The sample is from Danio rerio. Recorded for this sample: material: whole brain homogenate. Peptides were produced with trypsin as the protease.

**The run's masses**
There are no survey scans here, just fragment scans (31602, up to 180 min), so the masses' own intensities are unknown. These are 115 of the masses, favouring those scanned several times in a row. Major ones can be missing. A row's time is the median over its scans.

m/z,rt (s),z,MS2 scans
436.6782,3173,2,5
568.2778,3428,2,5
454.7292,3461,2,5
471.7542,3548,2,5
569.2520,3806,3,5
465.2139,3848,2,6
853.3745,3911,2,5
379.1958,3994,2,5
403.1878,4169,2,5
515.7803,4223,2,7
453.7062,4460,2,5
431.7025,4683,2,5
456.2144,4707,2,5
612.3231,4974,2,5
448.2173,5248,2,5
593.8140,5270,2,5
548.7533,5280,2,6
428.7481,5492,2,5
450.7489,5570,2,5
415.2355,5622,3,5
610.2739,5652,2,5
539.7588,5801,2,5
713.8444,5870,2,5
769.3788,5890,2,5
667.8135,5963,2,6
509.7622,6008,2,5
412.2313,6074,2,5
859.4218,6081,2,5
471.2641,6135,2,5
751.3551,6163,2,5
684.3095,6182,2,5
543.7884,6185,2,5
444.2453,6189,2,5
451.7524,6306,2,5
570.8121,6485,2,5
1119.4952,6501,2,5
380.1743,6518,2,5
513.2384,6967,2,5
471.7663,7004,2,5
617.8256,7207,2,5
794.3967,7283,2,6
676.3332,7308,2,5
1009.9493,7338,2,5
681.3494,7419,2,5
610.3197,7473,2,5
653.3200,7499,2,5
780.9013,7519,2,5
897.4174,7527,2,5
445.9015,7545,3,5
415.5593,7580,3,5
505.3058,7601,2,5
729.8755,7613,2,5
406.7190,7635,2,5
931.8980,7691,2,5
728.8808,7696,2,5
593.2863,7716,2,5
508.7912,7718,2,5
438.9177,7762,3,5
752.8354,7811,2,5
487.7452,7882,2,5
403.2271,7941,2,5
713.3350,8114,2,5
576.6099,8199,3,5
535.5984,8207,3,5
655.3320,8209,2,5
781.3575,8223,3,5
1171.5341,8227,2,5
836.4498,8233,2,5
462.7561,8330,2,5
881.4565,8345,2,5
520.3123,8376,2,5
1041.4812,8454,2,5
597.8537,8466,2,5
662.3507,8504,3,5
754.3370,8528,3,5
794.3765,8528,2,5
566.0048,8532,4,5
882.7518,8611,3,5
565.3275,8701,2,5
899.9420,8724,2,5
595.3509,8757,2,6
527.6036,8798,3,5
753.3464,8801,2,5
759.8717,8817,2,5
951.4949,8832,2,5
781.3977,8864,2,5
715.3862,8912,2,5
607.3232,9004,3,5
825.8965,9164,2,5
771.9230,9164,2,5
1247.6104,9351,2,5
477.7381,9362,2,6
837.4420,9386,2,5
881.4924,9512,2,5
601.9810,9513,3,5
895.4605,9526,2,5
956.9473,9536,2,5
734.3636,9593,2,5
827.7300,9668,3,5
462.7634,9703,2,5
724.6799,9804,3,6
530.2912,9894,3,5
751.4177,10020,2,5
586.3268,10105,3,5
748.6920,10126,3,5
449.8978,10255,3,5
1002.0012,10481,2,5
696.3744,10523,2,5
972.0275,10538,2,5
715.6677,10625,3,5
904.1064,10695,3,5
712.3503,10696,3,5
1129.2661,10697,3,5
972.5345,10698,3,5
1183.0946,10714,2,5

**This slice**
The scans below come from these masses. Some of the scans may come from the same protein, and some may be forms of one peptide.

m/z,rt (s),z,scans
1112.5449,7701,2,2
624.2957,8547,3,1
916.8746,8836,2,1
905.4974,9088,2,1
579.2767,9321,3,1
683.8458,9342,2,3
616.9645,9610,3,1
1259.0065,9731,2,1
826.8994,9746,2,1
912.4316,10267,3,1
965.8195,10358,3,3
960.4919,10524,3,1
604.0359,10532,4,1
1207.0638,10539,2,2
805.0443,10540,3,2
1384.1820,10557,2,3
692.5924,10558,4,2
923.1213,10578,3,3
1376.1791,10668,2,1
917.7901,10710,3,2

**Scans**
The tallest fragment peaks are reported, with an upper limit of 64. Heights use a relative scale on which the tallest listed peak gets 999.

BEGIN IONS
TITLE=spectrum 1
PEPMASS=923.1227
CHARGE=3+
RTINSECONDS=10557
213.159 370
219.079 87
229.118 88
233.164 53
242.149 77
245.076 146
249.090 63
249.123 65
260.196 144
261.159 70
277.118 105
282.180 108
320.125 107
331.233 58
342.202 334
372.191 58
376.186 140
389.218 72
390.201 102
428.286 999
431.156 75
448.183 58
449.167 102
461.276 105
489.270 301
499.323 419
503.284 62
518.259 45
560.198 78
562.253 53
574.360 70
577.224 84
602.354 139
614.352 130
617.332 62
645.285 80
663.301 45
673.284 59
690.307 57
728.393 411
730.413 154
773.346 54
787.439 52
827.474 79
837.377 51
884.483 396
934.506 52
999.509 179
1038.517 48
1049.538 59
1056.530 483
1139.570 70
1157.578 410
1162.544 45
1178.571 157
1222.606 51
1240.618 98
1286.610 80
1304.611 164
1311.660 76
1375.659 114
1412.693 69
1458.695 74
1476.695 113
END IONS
Suggested sequence: IVEFLQGFDEITAM(ox)TGDGVNDAPALK, probability 99%
Protein: Calcium-transporting ATPase (atp2a1, Q642Z0)
Matched peaks:
- b2, 213.159
- AM(ox) internal, 219.079
- VE internal, 229.118
- FL-CO internal, 233.164
- LQ internal, 242.149
- DE internal, 245.076
- M(ox)T internal, 249.090
- EF-CO internal, 249.123
- y2, 260.196
- FL internal, 261.159
- EF internal, 277.118
- PAL internal, 282.180
- GFD internal, 320.125
- y3, 331.233
- b3, 342.202
- EFL-H2O internal, 372.191
- VEF internal, 376.186
- FLQ internal, 389.218
- EFL internal, 390.201
- y4, 428.286
- QGFD internal, 448.183
- GFDE internal, 449.167
- a4, 461.276
- b4, 489.270
- y5, 499.323
- EFLQ internal, 518.259
- a5, 574.360
- b5, 602.354
- y6, 614.352
- y7, 728.393
- b6, 730.413
- b7, 787.439
- y9, 884.483
- b8, 934.506
- y10, 999.509
- y11-H2O, 1038.517
- y11, 1056.530
- y12-H2O, 1139.570
- y12, 1157.578
- b10, 1178.571
- y13-CH4SO, 1240.618
- y13-H2O, 1286.610
- y13, 1304.611
- y14-CH4SO, 1311.660
- y14, 1375.659
- y15-CH4SO, 1412.693
- y15-H2O, 1458.695
- y15, 1476.695

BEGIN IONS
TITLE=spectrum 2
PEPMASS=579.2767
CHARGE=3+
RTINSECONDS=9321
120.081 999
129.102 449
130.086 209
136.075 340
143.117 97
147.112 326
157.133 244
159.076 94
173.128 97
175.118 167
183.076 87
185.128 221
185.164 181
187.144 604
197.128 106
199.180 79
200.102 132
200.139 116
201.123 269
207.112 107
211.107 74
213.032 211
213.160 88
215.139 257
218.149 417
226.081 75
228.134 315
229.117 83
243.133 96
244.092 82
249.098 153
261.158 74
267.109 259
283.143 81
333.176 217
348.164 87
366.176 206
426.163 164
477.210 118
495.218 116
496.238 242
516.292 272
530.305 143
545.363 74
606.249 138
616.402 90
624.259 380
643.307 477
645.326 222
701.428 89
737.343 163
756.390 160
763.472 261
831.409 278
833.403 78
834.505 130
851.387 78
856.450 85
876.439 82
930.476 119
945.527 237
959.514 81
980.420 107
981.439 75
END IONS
Suggested sequence: EHVEEINELFYDAK, probability 99%
Protein: RuvB-like 1 (ruvbl1, Q8AWW7)
Matched peaks:
- imm(F), 120.081
- y1-H2O, 129.102
- y1-NH3, 130.086
- imm(Y), 136.075
- y1, 147.112
- y2-H2O, 200.139
- y2-NH3, 201.123
- VE-H2O internal, 211.107
- EI-CO internal, 215.139
- y2, 218.149
- NE-H2O internal, 226.081
- IN internal, 228.134
- VE internal, 229.117
- EI internal, 243.133
- NE internal, 244.092
- b2-H2O, 249.098
- LF internal, 261.158
- b2, 267.109
- y3, 333.176
- b3-H2O, 348.164
- b3, 366.176
- FYD internal, 426.163
- b4-H2O, 477.210
- b4, 495.218
- y4, 496.238
- b5-H2O, 606.249
- b5, 624.259
- y5, 643.307
- b6, 737.343
- y6, 756.390
- b7, 851.387
- b8, 980.420

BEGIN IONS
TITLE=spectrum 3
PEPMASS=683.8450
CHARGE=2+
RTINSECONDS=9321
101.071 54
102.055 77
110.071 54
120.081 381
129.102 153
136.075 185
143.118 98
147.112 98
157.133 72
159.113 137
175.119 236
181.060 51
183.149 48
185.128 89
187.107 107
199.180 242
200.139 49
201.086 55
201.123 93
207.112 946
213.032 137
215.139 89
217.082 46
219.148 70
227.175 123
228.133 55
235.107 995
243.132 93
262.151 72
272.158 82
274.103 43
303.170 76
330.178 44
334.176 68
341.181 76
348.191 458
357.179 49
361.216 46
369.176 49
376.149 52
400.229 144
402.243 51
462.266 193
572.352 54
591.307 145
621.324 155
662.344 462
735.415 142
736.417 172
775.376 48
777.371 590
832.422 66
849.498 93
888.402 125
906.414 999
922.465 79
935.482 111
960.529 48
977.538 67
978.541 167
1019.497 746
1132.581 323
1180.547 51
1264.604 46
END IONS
Suggested sequence: SFLLEDAETVSR, probability 99%
Protein: glycine hydroxymethyltransferase (shmt2, A9LDD9)
Matched peaks:
- imm(E), 102.055
- imm(F), 120.081
- VS-CO internal, 159.113
- y1, 175.119
- VS internal, 187.107
- LL-CO internal, 199.180
- AE internal, 201.086
- TV internal, 201.123
- a2, 207.112
- LE-CO internal, 215.139
- LL internal, 227.175
- b2, 235.107
- LE internal, 243.132
- y2, 262.151
- b3-H2O, 330.178
- b3, 348.191
- y3, 361.216
- y4, 462.266
- y5, 591.307
- y6, 662.344
- y7, 777.371
- y8-H2O, 888.402
- y8, 906.414
- y9, 1019.497
- y10, 1132.581
Further peaks fit a co-eluting peptide: ESGIEIYAVGVAR, charge 2, m/z 682.37; its peaks: b2 217.082, b3 274.103, y4 402.243, y6 572.352, y7 735.415, y9 977.538

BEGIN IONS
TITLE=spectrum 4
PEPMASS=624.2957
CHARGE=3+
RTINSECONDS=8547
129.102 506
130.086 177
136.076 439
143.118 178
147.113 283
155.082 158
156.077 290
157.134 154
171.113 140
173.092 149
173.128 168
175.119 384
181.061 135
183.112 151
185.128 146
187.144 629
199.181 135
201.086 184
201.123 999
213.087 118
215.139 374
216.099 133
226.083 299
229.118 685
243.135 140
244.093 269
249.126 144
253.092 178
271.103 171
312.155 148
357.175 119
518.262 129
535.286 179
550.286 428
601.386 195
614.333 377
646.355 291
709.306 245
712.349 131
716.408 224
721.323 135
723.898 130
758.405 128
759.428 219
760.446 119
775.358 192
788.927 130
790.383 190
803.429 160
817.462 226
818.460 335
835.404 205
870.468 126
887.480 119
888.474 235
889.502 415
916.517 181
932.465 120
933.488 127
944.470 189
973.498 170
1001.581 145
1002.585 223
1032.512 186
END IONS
Suggested sequence: VEAFARPFPM(ox)PGFHDH, probability 90%
Protein: glycine hydroxymethyltransferase (shmt2, A9LDD9)
Matched peaks:
- y1, 156.077
- a2, 201.123
- b2, 229.118
- y2-H2O, 253.092
- y2, 271.103
- b5, 518.262
- y6, 709.306

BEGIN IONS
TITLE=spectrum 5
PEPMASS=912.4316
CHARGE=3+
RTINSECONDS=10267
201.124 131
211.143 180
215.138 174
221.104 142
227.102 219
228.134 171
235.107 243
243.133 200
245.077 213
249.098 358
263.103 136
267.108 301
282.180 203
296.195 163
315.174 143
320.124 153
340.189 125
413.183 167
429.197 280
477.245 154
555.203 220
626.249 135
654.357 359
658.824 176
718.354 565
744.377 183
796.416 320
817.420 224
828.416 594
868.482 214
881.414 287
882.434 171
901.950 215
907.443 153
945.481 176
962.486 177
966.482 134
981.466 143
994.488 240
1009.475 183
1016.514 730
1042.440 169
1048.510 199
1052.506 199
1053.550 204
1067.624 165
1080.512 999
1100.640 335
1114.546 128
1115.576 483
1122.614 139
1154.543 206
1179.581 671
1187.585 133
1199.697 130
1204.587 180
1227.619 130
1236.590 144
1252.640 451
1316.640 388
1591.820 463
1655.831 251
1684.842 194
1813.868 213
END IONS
Suggested sequence: ALEDFGDGGAFPEIHVAQYPLEM(ox)GR, probability 90%
Protein: SNW domain-containing protein 1 (snw1, Q6DRP3)
Matched peaks:
- DFG internal, 320.124
- PEI internal, 340.189
- b4, 429.197
- PEIH internal, 477.245
- y6-CH4SO, 654.357
- y11++, 658.824
- y6, 718.354
- y14-CH4SO++, 796.416
- y7-CH4SO, 817.420
- y14++, 828.416
- y7, 881.414
- y15++, 901.950
- y8-CH4SO, 945.481
- y18-CH4SO++, 962.486
- y18++, 994.488
- y8, 1009.475
- y9-CH4SO, 1016.514
- y9, 1080.512
- b21++, 1114.546
- y10, 1179.581
- y11-CH4SO, 1252.640
- y11, 1316.640
- y14-CH4SO, 1591.820
- y14, 1655.831

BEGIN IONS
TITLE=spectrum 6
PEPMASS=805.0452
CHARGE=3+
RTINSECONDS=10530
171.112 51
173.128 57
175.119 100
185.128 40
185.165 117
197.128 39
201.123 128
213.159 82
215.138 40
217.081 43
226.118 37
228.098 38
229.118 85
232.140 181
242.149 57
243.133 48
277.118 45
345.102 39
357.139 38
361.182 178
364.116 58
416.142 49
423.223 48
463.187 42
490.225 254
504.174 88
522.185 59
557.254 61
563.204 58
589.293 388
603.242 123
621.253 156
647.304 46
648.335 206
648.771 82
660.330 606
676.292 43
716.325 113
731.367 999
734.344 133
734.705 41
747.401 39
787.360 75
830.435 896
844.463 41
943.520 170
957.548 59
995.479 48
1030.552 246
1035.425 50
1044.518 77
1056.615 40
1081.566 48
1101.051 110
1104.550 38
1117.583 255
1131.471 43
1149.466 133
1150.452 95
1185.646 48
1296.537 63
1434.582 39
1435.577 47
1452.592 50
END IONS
Suggested sequence: SASEM(ox)VLADDNFSSIVAAVEEGR, probability 99%
Protein: Calcium-transporting ATPase (atp2a1, Q642Z0)
Matched peaks:
- VA internal, 171.112
- SI-CO internal, 173.128
- y1, 175.119
- LA internal, 185.128
- VL-CO internal, 185.165
- SI internal, 201.123
- VL internal, 213.159
- SE internal, 217.081
- b3-H2O, 228.098
- VE internal, 229.118
- y2, 232.140
- VAA internal, 242.149
- DDN internal, 345.102
- b4-H2O, 357.139
- y3, 361.182
- SEM(ox) internal, 364.116
- ADDN internal, 416.142
- SEM(ox)V internal, 463.187
- y4, 490.225
- b5-H2O, 504.174
- b5, 522.185
- b6-CH4SO, 557.254
- y5, 589.293
- b6-H2O, 603.242
- b6, 621.253
- y6, 660.330
- b7-H2O, 716.325
- y7, 731.367
- b7, 734.344
- b8-H2O, 787.360
- y8, 830.435
- y9, 943.520
- y10, 1030.552
- b10, 1035.425
- y11, 1117.583
- b11-H2O, 1131.471
- b11, 1149.466
- b12, 1296.537
- b14-H2O, 1452.592

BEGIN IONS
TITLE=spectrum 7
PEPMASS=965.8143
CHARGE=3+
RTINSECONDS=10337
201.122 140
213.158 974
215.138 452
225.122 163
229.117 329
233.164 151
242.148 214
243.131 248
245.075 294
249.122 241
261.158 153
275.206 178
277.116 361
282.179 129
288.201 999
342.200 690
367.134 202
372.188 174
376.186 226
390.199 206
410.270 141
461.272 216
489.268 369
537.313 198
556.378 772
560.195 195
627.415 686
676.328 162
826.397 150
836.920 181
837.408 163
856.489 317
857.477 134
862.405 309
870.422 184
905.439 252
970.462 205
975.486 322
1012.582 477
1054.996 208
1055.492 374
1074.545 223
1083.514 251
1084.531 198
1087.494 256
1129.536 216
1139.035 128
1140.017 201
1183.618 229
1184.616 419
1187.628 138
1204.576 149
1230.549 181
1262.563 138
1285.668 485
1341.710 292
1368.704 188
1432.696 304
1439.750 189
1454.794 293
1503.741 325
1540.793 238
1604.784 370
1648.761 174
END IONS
Compared with scan 1, this peptide measures about 128.07 Da heavier. Shared peaks include scan 1's b2, b3 and b4. Shifted by that mass: that scan's y11 to 1184.616 (y12 here), y12 to 1285.668 (y13 here), y13 to 1432.696 (y14 here), y14 to 1503.741 (y15 here), y15 to 1604.784 (y16 here).
Suggested sequence: IVEFLQGFDEITAM(ox)TGDGVNDAPALKK, probability 90%
Protein: Calcium-transporting ATPase (atp2a1, Q642Z0)
Matched peaks:
- b2, 213.158
- y2, 275.206
- PAL internal, 282.179
- b3, 342.200
- EFL-H2O internal, 372.188
- VEF internal, 376.186
- EFL internal, 390.199
- a4, 461.272
- b4, 489.268
- y5, 556.378
- y6, 627.415
- y8, 856.489
- y20++, 1054.996
- y20++ iso1, 1055.492
- y21++, 1083.514
- y22-NH3++, 1139.035
- y12, 1184.616
- y13, 1285.668
- y14-CH4SO, 1368.704
- y14, 1432.696
- y15, 1503.741
- y16-CH4SO, 1540.793
- y16, 1604.784
Further peaks fit a co-eluting peptide: IAVGSDSDLVIWDTDAVR, charge 2, m/z 966.49; its peaks: y7 862.405, y8 975.486, y9 1074.545, y10 1187.628, y15 1648.761

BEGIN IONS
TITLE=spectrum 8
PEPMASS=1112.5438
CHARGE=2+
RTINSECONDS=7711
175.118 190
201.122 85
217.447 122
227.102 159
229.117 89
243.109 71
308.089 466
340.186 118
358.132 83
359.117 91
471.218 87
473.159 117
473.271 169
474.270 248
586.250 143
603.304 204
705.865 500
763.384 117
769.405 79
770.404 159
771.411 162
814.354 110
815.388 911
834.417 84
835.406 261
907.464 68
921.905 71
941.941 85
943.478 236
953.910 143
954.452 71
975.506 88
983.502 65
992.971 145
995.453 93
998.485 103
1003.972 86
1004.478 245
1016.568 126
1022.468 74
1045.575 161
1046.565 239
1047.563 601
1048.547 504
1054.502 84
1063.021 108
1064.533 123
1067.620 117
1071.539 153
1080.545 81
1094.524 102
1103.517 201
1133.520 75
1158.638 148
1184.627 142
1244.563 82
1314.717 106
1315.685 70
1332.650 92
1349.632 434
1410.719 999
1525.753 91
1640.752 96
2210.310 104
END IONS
Suggested sequence: EVLNQDDPELQKPDEEAVR, probability 99%
Protein: SNW domain-containing protein 1 (snw1, Q6DRP3)
Matched peaks:
- y1, 175.118
- a2, 201.122
- PE internal, 227.102
- b2, 229.117
- NQ internal, 243.109
- PEL internal, 340.186
- NQD internal, 358.132
- QDD internal, 359.117
- LNQD internal, 471.218
- NQDD internal, 473.159
- y4, 474.270
- y5, 603.304
- y12++, 705.865
- y13++, 763.384
- b7, 814.354
- y7, 815.388
- y16++, 941.941
- y8, 943.478
- y17++, 998.485
- y9-NH3, 1054.502
- y9, 1071.539
- prec-H2O++, 1103.517
- y10, 1184.627
- y12, 1410.719
- y13, 1525.753
- y14, 1640.752

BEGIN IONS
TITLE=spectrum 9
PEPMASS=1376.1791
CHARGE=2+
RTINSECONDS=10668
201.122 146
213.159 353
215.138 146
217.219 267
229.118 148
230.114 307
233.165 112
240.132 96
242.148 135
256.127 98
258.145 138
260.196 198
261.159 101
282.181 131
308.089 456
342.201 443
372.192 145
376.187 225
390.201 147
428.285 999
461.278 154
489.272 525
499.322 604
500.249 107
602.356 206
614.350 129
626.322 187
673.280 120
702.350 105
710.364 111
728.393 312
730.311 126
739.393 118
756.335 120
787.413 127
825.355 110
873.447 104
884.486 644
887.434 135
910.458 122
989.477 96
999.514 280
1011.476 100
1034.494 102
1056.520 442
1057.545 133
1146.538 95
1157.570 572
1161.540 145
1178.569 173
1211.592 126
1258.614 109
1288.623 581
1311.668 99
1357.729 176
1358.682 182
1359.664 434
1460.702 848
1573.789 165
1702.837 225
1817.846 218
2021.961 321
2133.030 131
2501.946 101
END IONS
Compared with scan 1, the neutral mass is about 16.00 Da lighter. Recurring here: scan 1's y4, y5, y6, y7, y9, y10, y11 and y12. Shifted by that mass: that scan's y13 to 1288.623, y14 to 1359.664, y15 to 1460.702.
Suggested sequence: IVEFLQGFDEITAMTGDGVNDAPALK, probability 99%
Protein: Calcium-transporting ATPase (atp2a1, Q642Z0)
Matched peaks:
- VE-CO internal, 201.122
- b2, 213.159
- IT internal, 215.138
- VE internal, 229.118
- FL-CO internal, 233.165
- APA internal, 240.132
- LQ internal, 242.148
- y2, 260.196
- FL internal, 261.159
- PAL internal, 282.181
- b3, 342.201
- EFL-H2O internal, 372.192
- VEF internal, 376.187
- EFL internal, 390.201
- y4, 428.285
- a4, 461.278
- b4, 489.272
- y5, 499.322
- b5, 602.356
- y6, 614.350
- y7, 728.393
- y16++, 787.413
- y9, 884.486
- y10, 999.514
- y20++, 1011.476
- y11, 1056.520
- y12, 1157.570
- b10-NH3, 1161.540
- b10, 1178.569
- y13, 1288.623
- y14, 1359.664
- y15, 1460.702
- y16, 1573.789
- y17, 1702.837
- y18, 1817.846
- y20, 2021.961

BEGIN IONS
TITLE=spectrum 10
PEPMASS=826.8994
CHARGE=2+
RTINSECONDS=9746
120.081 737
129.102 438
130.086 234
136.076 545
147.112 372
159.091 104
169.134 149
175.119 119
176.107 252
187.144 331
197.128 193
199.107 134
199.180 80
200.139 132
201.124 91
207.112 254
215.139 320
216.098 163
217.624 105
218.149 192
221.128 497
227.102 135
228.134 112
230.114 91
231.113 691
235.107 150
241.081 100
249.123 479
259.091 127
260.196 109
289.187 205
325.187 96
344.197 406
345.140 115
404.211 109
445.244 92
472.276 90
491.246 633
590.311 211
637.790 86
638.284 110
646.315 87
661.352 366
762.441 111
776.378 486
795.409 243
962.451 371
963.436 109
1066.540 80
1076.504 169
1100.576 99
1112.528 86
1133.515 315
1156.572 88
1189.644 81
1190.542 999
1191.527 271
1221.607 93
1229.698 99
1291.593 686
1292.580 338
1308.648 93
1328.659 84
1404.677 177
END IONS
Suggested sequence: FTLTGGNWDAVSDAAK, probability 99%
Protein: Ribosomal protein S6 kinase (rps6ka1, A0AB32TB58)
Matched peaks:
- imm(F), 120.081
- y1-H2O, 129.102
- y1-NH3, 130.086
- y1, 147.112
- imm(W), 159.091
- TL-CO internal, 187.144
- TL-H2O internal, 197.128
- y2-H2O, 200.139
- y2-NH3, 201.124
- TL internal, 215.139
- TGG internal, 216.098
- y2, 218.149
- a2, 221.128
- b2-H2O, 231.113
- b2, 249.123
- y3, 289.187
- b3-H2O, 344.197
- SDAA internal, 345.140
- y4, 404.211
- b4-H2O, 445.244
- y5, 491.246
- y6, 590.311
- y13-NH3++, 637.790
- y7, 661.352
- y8, 776.378
- y9, 962.451
- y10, 1076.504
- y11, 1133.515
- y12, 1190.542
- y13, 1291.593
- y14, 1404.677

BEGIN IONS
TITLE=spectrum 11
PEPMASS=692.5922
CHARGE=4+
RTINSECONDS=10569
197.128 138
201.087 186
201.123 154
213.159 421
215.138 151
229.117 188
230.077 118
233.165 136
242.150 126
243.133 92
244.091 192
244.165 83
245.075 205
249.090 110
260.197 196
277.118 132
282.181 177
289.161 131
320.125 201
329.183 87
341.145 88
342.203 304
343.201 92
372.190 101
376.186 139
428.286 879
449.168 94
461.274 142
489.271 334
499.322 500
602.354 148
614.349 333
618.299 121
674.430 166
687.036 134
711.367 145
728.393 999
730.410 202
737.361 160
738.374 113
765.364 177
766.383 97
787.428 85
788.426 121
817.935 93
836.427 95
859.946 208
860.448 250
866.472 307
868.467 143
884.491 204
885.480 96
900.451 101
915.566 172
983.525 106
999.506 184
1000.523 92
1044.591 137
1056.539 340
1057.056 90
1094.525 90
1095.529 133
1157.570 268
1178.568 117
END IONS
Same neutral mass as scan 1, in a different charge state and at about the same time. Recurring here: that scan's y4, y5, y6, y7, y9, y10, y11 and y12.
Suggested sequence: IVEFLQGFDEITAM(ox)TGDGVNDAPALK, probability 75%; or IVEFLQGYDEITAMTGDGVNDAPALK, probability 20%
More than one peptide fits the precursor and some of the fragments.
Protein: Calcium-transporting ATPase (atp2a1, Q642Z0), if the peptide is right
Matched peaks, taking the likeliest candidate:
- IT-H2O internal, 197.128
- VE-CO internal, 201.123
- b2, 213.159
- IT internal, 215.138
- VE internal, 229.117
- ND internal, 230.077
- LQ internal, 242.150
- EI internal, 243.133
- DE internal, 245.075
- M(ox)T internal, 249.090
- y2, 260.197
- EF internal, 277.118
- PAL internal, 282.181
- GFD internal, 320.125
- b3, 342.203
- VEF internal, 376.186
- y4, 428.286
- GFDE internal, 449.168
- a4, 461.274
- b4, 489.271
- y5, 499.322
- b5, 602.354
- y6, 614.349
- y7-NH3, 711.367
- y7, 728.393
- b6, 730.410
- b7, 787.428
- y9-H2O, 866.472
- y9, 884.491
- y10, 999.506
- y11, 1056.539
- y12, 1157.570
- b10, 1178.568

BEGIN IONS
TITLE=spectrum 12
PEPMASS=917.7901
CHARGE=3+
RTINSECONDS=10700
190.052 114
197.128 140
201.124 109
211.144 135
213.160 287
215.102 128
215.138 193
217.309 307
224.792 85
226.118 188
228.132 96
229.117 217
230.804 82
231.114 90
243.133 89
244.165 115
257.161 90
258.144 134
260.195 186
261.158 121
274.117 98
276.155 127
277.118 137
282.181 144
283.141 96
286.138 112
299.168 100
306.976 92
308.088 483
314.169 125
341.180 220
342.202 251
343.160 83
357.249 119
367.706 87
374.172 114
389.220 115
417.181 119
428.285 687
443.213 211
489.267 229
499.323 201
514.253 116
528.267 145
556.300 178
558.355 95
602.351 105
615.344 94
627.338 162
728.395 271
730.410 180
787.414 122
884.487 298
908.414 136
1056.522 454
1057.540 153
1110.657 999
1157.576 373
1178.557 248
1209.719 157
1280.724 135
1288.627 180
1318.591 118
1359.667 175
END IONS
Same neutral mass as scan 9, in a different charge state. Shared peaks include scan 9's y5, y7, y9, y11, y12, y13, y14 and y16++.
Suggested sequence: IVEFLQGFDEITAMTGDGVNDAPALK, probability 99%
Protein: Calcium-transporting ATPase (atp2a1, Q642Z0)
Matched peaks:
- b2, 213.160
- y2, 260.195
- PAL internal, 282.181
- y6-NH3++, 299.168
- b3, 342.202
- FLQ internal, 389.220
- y4, 428.285
- b4, 489.267
- y5, 499.323
- b5, 602.351
- y7, 728.395
- b6, 730.410
- y16++, 787.414
- y9, 884.487
- y11, 1056.522
- y12, 1157.576
- b10, 1178.557
- y13, 1288.627
- y14, 1359.667
Further peaks fit a co-eluting peptide: DVVEIAVPENLVGAILGK, charge 2, m/z 918.53; its peaks: b2 215.102, b3 314.169, b4 443.213, b5 556.300, y12 1209.719

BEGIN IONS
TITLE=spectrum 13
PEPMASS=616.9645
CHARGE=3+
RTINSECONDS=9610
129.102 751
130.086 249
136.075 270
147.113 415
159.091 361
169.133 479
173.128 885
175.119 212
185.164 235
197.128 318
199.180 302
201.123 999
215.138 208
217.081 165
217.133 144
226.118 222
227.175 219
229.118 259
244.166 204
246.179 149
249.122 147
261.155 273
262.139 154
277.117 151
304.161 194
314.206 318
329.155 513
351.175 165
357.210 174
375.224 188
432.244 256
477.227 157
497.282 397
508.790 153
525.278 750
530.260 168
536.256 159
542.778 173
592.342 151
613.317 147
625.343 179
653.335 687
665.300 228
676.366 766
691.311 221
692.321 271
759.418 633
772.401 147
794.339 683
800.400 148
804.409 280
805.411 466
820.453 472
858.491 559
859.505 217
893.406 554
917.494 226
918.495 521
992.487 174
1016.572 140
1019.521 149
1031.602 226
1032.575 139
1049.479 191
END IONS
Suggested sequence: RDGPVQFEEDPFGLDK, probability 99%
Protein: SNW domain-containing protein 1 (snw1, Q6DRP3)
Matched peaks:
- y1-H2O, 129.102
- y1-NH3, 130.086
- y1, 147.113
- y2, 262.139
- b3, 329.155
- y3-H2O, 357.210
- y3, 375.224
- y4, 432.244
- a5, 497.282
- b5, 525.278
- PFGLD internal, 530.260
- a6, 625.343
- b6, 653.335
- y6, 676.366
- b7, 800.400
- y9, 1049.479
Further peaks fit a co-eluting peptide: NHVNAEEVVVGDLVEVK, charge 3, m/z 617.33; its peaks: y2 246.179, b3 351.175, b5 536.256, b6 665.300, y7 759.418, b7 794.339, y8 858.491, b8 893.406

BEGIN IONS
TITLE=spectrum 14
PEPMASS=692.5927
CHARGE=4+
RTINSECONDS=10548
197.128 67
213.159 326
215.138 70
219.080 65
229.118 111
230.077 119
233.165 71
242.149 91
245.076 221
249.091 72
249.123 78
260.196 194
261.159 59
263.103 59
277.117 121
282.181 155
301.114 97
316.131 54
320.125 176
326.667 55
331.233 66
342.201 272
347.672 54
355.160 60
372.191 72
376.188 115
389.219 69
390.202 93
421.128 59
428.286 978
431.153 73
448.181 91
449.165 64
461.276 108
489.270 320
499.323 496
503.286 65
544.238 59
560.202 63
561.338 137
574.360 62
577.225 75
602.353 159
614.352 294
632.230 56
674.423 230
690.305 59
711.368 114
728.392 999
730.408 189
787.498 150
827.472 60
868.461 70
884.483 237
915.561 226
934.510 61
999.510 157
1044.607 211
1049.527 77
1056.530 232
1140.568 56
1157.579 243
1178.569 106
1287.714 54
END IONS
Same neutral mass as scan 1, in a different charge state and at about the same time. Shared peaks include scan 1's y4, y5, y6, y7, y9, y10, y11 and y12.
Suggested sequence: IVEFLQGFDEITAM(ox)TGDGVNDAPALK, probability 95%
Protein: Calcium-transporting ATPase (atp2a1, Q642Z0)
Matched peaks:
- IT-H2O internal, 197.128
- b2, 213.159
- IT internal, 215.138
- AM(ox) internal, 219.080
- VE internal, 229.118
- ND internal, 230.077
- FL-CO internal, 233.165
- LQ internal, 242.149
- DE internal, 245.076
- M(ox)T internal, 249.091
- EF-CO internal, 249.123
- y2, 260.196
- FL internal, 261.159
- FD internal, 263.103
- EF internal, 277.117
- PAL internal, 282.181
- NDA internal, 301.114
- GFD internal, 320.125
- y3, 331.233
- b3, 342.201
- DAPA internal, 355.160
- EFL-H2O internal, 372.191
- VEF internal, 376.188
- FLQ internal, 389.219
- EFL internal, 390.202
- y4, 428.286
- QGFD internal, 448.181
- GFDE internal, 449.165
- a4, 461.276
- b4, 489.270
- y5, 499.323
- a5, 574.360
- b5, 602.353
- y6, 614.352
- y7-NH3, 711.368
- y7, 728.392
- b6, 730.408
- y9, 884.483
- b8, 934.510
- y10, 999.510
- b9, 1049.527
- y11, 1056.530
- y12, 1157.579
- b10, 1178.569

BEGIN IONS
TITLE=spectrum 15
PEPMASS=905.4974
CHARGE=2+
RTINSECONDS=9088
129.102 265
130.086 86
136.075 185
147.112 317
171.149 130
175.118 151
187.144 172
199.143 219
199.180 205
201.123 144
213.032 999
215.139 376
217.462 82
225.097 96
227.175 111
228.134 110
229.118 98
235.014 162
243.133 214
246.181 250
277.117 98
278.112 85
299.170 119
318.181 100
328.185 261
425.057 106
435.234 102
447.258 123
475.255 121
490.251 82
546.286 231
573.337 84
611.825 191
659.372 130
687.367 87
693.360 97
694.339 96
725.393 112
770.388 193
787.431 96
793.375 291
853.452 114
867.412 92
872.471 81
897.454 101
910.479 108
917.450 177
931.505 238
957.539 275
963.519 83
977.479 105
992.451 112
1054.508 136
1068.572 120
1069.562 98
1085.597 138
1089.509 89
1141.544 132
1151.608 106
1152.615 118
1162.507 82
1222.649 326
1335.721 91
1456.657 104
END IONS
Suggested sequence: VVEFIHQGIQIGQDVK, probability 99%
Protein: glycine hydroxymethyltransferase (shmt2, A9LDD9)
Matched peaks:
- y1-H2O, 129.102
- y1-NH3, 130.086
- y1, 147.112
- a2, 171.149
- b2, 199.143
- y2, 246.181
- QGI internal, 299.170
- b3, 328.185
- a4, 447.258
- b4, 475.255
- y5, 546.286
- y11++, 611.825
- y6, 659.372
- b6, 725.393
- y7, 787.431
- b7, 853.452
- b8, 910.479
- y9, 957.539
- y10-NH3, 1068.572
- y10, 1085.597
- b10, 1151.608
- b10 iso1, 1152.615
- y11, 1222.649
- y12, 1335.721

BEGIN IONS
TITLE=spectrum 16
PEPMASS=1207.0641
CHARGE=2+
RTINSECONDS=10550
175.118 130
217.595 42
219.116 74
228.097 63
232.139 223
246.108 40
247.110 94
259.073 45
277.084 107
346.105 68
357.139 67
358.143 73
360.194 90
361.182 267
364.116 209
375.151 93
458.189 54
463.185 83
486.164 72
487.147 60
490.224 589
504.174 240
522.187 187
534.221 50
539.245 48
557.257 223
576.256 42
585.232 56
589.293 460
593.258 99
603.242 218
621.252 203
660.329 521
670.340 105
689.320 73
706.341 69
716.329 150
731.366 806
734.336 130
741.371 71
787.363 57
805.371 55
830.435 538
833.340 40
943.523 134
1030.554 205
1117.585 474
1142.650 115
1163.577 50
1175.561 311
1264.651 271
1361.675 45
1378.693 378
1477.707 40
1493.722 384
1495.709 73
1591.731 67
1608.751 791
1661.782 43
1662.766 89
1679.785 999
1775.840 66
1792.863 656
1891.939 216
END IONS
The same neutral mass as scan 6, in a different charge state and at about the same time. Shared peaks include scan 6's y4, y5, y6, y7, y8, y9, y10 and y11.
Suggested sequence: SASEM(ox)VLADDNFSSIVAAVEEGR, probability 99%
Protein: Calcium-transporting ATPase (atp2a1, Q642Z0)
Matched peaks:
- y1, 175.118
- M(ox)V-CO internal, 219.116
- b3-H2O, 228.097
- y2, 232.139
- b3, 246.108
- M(ox)V internal, 247.110
- EM(ox)-H2O internal, 259.073
- EM(ox) internal, 277.084
- SEM(ox)-H2O internal, 346.105
- b4-H2O, 357.139
- M(ox)VL internal, 360.194
- y3, 361.182
- SEM(ox) internal, 364.116
- b4, 375.151
- b5-CH4SO, 458.189
- SEM(ox)V internal, 463.185
- y4, 490.224
- b5-H2O, 504.174
- b5, 522.187
- b6-CH4SO, 557.257
- y5, 589.293
- a6, 593.258
- b6-H2O, 603.242
- b6, 621.252
- y6, 660.329
- b7-CH4SO, 670.340
- a7, 706.341
- b7-H2O, 716.329
- y7, 731.366
- b7, 734.336
- b8-CH4SO, 741.371
- b8-H2O, 787.363
- b8, 805.371
- y8, 830.435
- y9, 943.523
- y10, 1030.554
- y11, 1117.585
- y12, 1264.651
- y13-NH3, 1361.675
- y13, 1378.693
- y14, 1493.722
- y15-NH3, 1591.731
- y15, 1608.751
- y16-H2O, 1661.782
- y16-NH3, 1662.766
- y16, 1679.785
- y17-NH3, 1775.840
- y17, 1792.863
- y18, 1891.939

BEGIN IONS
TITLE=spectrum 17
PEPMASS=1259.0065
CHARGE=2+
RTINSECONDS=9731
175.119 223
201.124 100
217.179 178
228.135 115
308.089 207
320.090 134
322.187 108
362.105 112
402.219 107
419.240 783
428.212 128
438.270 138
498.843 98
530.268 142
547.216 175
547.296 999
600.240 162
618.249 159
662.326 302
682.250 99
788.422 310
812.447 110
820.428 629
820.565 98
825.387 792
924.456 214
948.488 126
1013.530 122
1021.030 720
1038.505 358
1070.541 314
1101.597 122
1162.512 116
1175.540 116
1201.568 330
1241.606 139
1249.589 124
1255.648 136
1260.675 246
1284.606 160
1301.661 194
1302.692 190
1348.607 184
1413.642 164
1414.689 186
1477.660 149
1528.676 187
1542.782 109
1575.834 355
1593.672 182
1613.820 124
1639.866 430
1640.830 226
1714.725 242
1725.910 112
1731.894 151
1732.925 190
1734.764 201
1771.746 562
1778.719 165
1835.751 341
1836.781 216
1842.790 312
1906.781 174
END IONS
Suggested sequence: GM(ox)DSGFAGGEDEM(ox)YNVYDQPFR, probability 99%
Protein: SNW domain-containing protein 1 (snw1, Q6DRP3)
Matched peaks:
- y1, 175.119
- b3, 320.090
- y2, 322.187
- y3-NH3, 402.219
- y3, 419.240
- y4-NH3, 530.268
- b6-CH4SO, 547.216
- y4, 547.296
- b7-CH4SO, 618.249
- y5, 662.326
- b7, 682.250
- y6, 825.387
- y7, 924.456
- y8, 1038.505
- y9, 1201.568
- y10-CH4SO, 1284.606
- y10, 1348.607
- y11-CH4SO, 1413.642
- y11, 1477.660
- y12-CH4SO, 1528.676
- y14-CH4SO, 1714.725
- y15-CH4SO, 1771.746
- y14, 1778.719
- y15, 1835.751
- y16-CH4SO, 1842.790
- y16, 1906.781

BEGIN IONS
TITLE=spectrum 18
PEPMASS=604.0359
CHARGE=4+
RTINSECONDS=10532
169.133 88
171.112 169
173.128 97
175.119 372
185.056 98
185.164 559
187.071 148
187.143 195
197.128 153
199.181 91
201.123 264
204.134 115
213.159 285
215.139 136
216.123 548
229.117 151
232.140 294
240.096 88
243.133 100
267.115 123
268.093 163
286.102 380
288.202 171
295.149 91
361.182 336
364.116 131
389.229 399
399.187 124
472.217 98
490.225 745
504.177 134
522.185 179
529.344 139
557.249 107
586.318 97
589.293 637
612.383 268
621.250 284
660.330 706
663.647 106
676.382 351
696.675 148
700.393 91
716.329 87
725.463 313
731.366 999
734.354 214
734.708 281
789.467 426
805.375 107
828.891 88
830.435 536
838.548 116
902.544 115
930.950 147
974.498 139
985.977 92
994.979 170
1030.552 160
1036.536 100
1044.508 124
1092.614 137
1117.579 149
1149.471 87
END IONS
The same neutral mass as scan 6, in a different charge state and at about the same time. Shared peaks include that scan's y3, y4, y5, y6, y7, y8, y10 and y11.
Suggested sequence: SASEM(ox)VLADDNFSSIVAAVEEGR, probability 99%
Protein: Calcium-transporting ATPase (atp2a1, Q642Z0)
Matched peaks:
- VA internal, 171.112
- SI-CO internal, 173.128
- y1, 175.119
- VL-CO internal, 185.164
- AD internal, 187.071
- SI internal, 201.123
- VL internal, 213.159
- VE internal, 229.117
- y2, 232.140
- y5++, 295.149
- y3, 361.182
- SEM(ox) internal, 364.116
- y4-H2O, 472.217
- y4, 490.225
- b5-H2O, 504.177
- b5, 522.185
- y5, 589.293
- b6, 621.250
- y6, 660.330
- b7-H2O, 716.329
- y7, 731.366
- b8, 805.375
- y8, 830.435
- y10, 1030.552
- y11, 1117.579
- b11, 1149.471

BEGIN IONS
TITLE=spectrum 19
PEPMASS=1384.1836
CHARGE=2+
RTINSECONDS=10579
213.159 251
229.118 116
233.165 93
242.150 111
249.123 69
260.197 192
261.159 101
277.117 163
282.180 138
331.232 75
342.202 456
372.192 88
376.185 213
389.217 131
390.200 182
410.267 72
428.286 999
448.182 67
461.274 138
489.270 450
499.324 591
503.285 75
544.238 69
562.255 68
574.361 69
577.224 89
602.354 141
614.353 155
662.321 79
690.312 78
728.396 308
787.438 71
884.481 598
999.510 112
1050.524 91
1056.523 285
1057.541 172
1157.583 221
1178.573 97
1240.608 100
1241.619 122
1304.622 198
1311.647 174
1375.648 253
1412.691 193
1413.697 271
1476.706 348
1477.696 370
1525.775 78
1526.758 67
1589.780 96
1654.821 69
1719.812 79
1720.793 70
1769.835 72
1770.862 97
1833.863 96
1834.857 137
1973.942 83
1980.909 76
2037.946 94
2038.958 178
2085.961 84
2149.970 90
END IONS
The same neutral mass as scan 1, at another charge and at about the same time. Recurring here: scan 1's y7, y9, y10, y11, y12, y13, y14 and y15.
Suggested sequence: IVEFLQGFDEITAM(ox)TGDGVNDAPALK, probability 99%
Protein: Calcium-transporting ATPase (atp2a1, Q642Z0)
Matched peaks:
- b2, 213.159
- VE internal, 229.118
- FL-CO internal, 233.165
- LQ internal, 242.150
- EF-CO internal, 249.123
- y2, 260.197
- FL internal, 261.159
- EF internal, 277.117
- PAL internal, 282.180
- y3, 331.232
- b3, 342.202
- EFL-H2O internal, 372.192
- VEF internal, 376.185
- FLQ internal, 389.217
- EFL internal, 390.200
- y4, 428.286
- QGFD internal, 448.182
- a4, 461.274
- b4, 489.270
- y5, 499.324
- a5, 574.361
- b5, 602.354
- y6, 614.353
- y7, 728.396
- b7, 787.438
- y9, 884.481
- y10, 999.510
- y11, 1056.523
- y12, 1157.583
- b10, 1178.573
- y13-CH4SO, 1240.608
- y13-CH4SO iso1, 1241.619
- y13, 1304.622
- y14-CH4SO, 1311.647
- y14, 1375.648
- y15-CH4SO, 1412.691
- y15-CH4SO iso1, 1413.697
- y15, 1476.706
- y16-CH4SO, 1525.775
- y16, 1589.780
- y17-CH4SO, 1654.821
- y18, 1833.863
- y18 iso1, 1834.857
- y20-CH4SO, 1973.942
- y19, 1980.909
- y20, 2037.946
- y20 iso1, 2038.958

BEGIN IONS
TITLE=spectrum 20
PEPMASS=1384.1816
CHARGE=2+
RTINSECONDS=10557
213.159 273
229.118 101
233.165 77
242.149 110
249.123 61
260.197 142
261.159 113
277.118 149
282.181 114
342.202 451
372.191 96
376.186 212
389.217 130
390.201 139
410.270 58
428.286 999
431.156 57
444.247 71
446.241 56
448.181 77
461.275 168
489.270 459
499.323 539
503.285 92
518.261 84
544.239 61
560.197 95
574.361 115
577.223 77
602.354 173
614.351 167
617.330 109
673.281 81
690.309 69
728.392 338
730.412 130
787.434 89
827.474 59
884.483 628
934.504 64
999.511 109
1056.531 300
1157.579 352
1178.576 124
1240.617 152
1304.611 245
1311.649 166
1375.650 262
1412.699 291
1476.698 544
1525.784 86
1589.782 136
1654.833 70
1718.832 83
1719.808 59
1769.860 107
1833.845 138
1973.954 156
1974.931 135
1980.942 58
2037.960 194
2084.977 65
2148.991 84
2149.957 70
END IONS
Same neutral mass as scan 1, at another charge and at about the same time. The peaks in common include that scan's y7, y9, y10, y11, y12, y13, y14 and y15.
Suggested sequence: IVEFLQGFDEITAM(ox)TGDGVNDAPALK, probability 99%
Protein: Calcium-transporting ATPase (atp2a1, Q642Z0)
Matched peaks:
- b2, 213.159
- VE internal, 229.118
- FL-CO internal, 233.165
- LQ internal, 242.149
- EF-CO internal, 249.123
- y2, 260.197
- FL internal, 261.159
- EF internal, 277.118
- PAL internal, 282.181
- b3, 342.202
- EFL-H2O internal, 372.191
- VEF internal, 376.186
- FLQ internal, 389.217
- EFL internal, 390.201
- y4, 428.286
- FLQG internal, 446.241
- QGFD internal, 448.181
- a4, 461.275
- b4, 489.270
- y5, 499.323
- EFLQ internal, 518.261
- a5, 574.361
- b5, 602.354
- y6, 614.351
- y7, 728.392
- b6, 730.412
- b7, 787.434
- y9, 884.483
- b8, 934.504
- y10, 999.511
- y11, 1056.531
- y12, 1157.579
- b10, 1178.576
- y13-CH4SO, 1240.617
- y13, 1304.611
- y14-CH4SO, 1311.649
- y14, 1375.650
- y15-CH4SO, 1412.699
- y15, 1476.698
- y16-CH4SO, 1525.784
- y16, 1589.782
- y17-CH4SO, 1654.833
- y17, 1718.832
- y18-CH4SO, 1769.860
- y18, 1833.845
- y20-CH4SO, 1973.954
- y21-NH3, 2148.991

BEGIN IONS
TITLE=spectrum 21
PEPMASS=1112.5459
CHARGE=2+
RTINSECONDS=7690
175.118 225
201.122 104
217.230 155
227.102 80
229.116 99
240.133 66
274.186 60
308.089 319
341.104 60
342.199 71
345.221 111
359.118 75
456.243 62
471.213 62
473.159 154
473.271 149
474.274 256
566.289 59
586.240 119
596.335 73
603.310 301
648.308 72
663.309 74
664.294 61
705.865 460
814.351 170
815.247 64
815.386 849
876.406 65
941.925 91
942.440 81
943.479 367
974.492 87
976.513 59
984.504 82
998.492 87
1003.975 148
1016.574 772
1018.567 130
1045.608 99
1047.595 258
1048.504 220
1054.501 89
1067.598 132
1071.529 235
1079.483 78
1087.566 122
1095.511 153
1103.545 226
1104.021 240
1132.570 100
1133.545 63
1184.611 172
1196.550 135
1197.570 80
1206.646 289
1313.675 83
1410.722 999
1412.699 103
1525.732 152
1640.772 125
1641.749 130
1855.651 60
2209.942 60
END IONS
Same precursor as scan 8 and at about the same time. The peaks in common include that scan's y9, y10, y12, y12++, y13, y14, y16++ and y17++.
Suggested sequence: EVLNQDDPELQKPDEEAVR, probability 99%
Protein: SNW domain-containing protein 1 (snw1, Q6DRP3)
Matched peaks:
- y1, 175.118
- a2, 201.122
- PE internal, 227.102
- b2, 229.116
- y2, 274.186
- b3, 342.199
- y3, 345.221
- QDD internal, 359.118
- b4, 456.243
- NQDD internal, 473.159
- y4, 474.274
- b5-H2O, 566.289
- PELQK internal, 596.335
- y5, 603.310
- y12++, 705.865
- b7, 814.351
- y7, 815.386
- y15-NH3++, 876.406
- y16++, 941.925
- y8, 943.479
- y17++, 998.492
- y9-NH3, 1054.501
- y9, 1071.529
- prec-H2O++, 1103.545
- prec-NH3++, 1104.021
- y10, 1184.611
- y11, 1313.675
- y12, 1410.722
- y13, 1525.732
- y14, 1640.772

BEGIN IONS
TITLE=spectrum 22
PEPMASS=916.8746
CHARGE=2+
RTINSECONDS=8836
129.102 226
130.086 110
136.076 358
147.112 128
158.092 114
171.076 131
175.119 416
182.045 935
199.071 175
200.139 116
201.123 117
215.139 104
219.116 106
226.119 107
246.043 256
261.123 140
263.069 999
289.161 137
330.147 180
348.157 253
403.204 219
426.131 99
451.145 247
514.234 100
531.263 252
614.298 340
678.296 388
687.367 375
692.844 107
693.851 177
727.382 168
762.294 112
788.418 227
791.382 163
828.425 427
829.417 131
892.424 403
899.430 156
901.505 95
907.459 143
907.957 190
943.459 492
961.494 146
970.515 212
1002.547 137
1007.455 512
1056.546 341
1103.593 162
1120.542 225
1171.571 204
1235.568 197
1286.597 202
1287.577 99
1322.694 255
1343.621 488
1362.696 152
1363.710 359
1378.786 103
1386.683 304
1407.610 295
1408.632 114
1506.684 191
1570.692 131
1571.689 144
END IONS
Suggested sequence: DM(ox)YGDDLDTLM(ox)QNNR, probability 99%
Protein: SNW domain-containing protein 1 (snw1, Q6DRP3)
Matched peaks:
- imm(Y), 136.076
- y1-NH3, 158.092
- y1, 175.119
- b2-CH4SO, 199.071
- b2, 263.069
- y2, 289.161
- y3, 403.204
- b3, 426.131
- YGDD internal, 451.145
- y4-NH3, 514.234
- y4, 531.263
- y5-CH4SO, 614.298
- y5, 678.296
- y6-CH4SO, 727.382
- b7-CH4SO, 762.294
- y6, 791.382
- y7-CH4SO, 828.425
- y7, 892.424
- y8-CH4SO, 943.459
- y8, 1007.455
- y9-CH4SO, 1056.546
- y9, 1120.542
- y10-CH4SO, 1171.571
- y10, 1235.568
- y11-CH4SO, 1286.597
- y12-CH4SO, 1343.621
- y12, 1407.610
- y13-CH4SO, 1506.684
- y13, 1570.692
- y13 iso1, 1571.689
Further peaks fit a co-eluting peptide: LAGNNPYTTITPQSIDK, charge 2, m/z 916.97; its peaks: y1 147.112, y6 687.367, y7 788.418, y9 1002.547, y10 1103.593, y12 1363.710

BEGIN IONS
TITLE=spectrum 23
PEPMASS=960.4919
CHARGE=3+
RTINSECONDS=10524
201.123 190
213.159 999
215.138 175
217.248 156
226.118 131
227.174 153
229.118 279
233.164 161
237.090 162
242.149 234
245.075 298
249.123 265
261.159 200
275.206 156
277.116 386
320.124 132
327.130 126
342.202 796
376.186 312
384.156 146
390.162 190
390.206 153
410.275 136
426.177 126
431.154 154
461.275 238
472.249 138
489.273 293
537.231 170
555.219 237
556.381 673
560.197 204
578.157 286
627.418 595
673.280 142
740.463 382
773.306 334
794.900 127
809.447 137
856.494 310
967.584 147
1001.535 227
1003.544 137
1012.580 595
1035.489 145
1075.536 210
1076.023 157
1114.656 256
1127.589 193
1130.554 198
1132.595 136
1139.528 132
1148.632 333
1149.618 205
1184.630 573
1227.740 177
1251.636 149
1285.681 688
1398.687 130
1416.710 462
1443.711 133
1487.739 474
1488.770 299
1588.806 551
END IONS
Compared with scan 7, this peptide measures about 15.97 Da lighter. Recurring here: scan 7's b3, b4, y2, y5, y6, y8, y12 and y13. Moved by the same mass, divided by the ion's charge: that scan's y14 to 1416.710, y16 to 1588.806, y21++ to 1075.536.
Suggested sequence: IVEFLQGFDEITAMTGDGVNDAPALKK, probability 99%
Protein: Calcium-transporting ATPase (atp2a1, Q642Z0)
Matched peaks:
- VE-CO internal, 201.123
- b2, 213.159
- IT internal, 215.138
- VE internal, 229.118
- FL-CO internal, 233.164
- LQ internal, 242.149
- DE internal, 245.075
- EF-CO internal, 249.123
- FL internal, 261.159
- y2, 275.206
- EF internal, 277.116
- GFD internal, 320.124
- b3, 342.202
- VEF internal, 376.186
- PALK internal, 410.275
- a4, 461.275
- b4, 489.273
- y5, 556.381
- y6, 627.418
- y16++, 794.900
- y8, 856.494
- y10, 1012.580
- y21++, 1075.536
- y11, 1127.589
- y22-H2O++, 1130.554
- y12, 1184.630
- y13, 1285.681
- y14-H2O, 1398.687
- y14, 1416.710
- y15, 1487.739
- y16, 1588.806

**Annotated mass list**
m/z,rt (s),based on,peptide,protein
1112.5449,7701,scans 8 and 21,EVLNQDDPELQKPDEEAVR,snw1
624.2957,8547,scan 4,VEAFARPFPM(ox)PGFHDH,shmt2
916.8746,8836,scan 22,DM(ox)YGDDLDTLM(ox)QNNR,snw1
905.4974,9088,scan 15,VVEFIHQGIQIGQDVK,shmt2
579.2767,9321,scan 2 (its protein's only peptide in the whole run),EHVEEINELFYDAK,ruvbl1 (rests on one peptide)
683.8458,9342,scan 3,SFLLEDAETVSR,shmt2
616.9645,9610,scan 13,RDGPVQFEEDPFGLDK,snw1
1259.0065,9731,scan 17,GM(ox)DSGFAGGEDEM(ox)YNVYDQPFR,snw1
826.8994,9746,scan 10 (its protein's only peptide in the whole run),FTLTGGNWDAVSDAAK,rps6ka1 (rests on one peptide)
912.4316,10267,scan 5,ALEDFGDGGAFPEIHVAQYPLEM(ox)GR,snw1
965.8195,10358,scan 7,IVEFLQGFDEITAM(ox)TGDGVNDAPALKK,atp2a1
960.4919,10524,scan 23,IVEFLQGFDEITAMTGDGVNDAPALKK,atp2a1
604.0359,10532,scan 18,SASEM(ox)VLADDNFSSIVAAVEEGR,atp2a1
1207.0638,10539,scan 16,SASEM(ox)VLADDNFSSIVAAVEEGR,atp2a1
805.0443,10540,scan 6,SASEM(ox)VLADDNFSSIVAAVEEGR,atp2a1
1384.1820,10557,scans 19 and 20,IVEFLQGFDEITAM(ox)TGDGVNDAPALK,atp2a1
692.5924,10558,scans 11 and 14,IVEFLQGFDEITAM(ox)TGDGVNDAPALK,atp2a1
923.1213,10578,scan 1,IVEFLQGFDEITAM(ox)TGDGVNDAPALK,atp2a1
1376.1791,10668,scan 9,IVEFLQGFDEITAMTGDGVNDAPALK,atp2a1
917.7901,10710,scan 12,IVEFLQGFDEITAMTGDGVNDAPALK,atp2a1

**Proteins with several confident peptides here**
- Scans 1, 6, 7, 9, 12, 14, 16, 18, 19, 20 and 23: 3 peptides of Calcium-transporting ATPase (atp2a1, Q642Z0). These scans cover residues 687-713 and 729-751 of its 994 residues. Scan 11 may belong here too.
- Scans 3, 4 and 15: 3 peptides of glycine hydroxymethyltransferase (shmt2, A9LDD9). These scans cover residues 432-447, 458-469 and 477-492 of its 492 residues.
- Scans 5, 8, 13, 17, 21 and 22: 5 peptides of SNW domain-containing protein 1 (snw1, Q6DRP3). These scans cover residues 54-78, 123-141, 419-440, 459-473 and 489-504 of its 536 residues.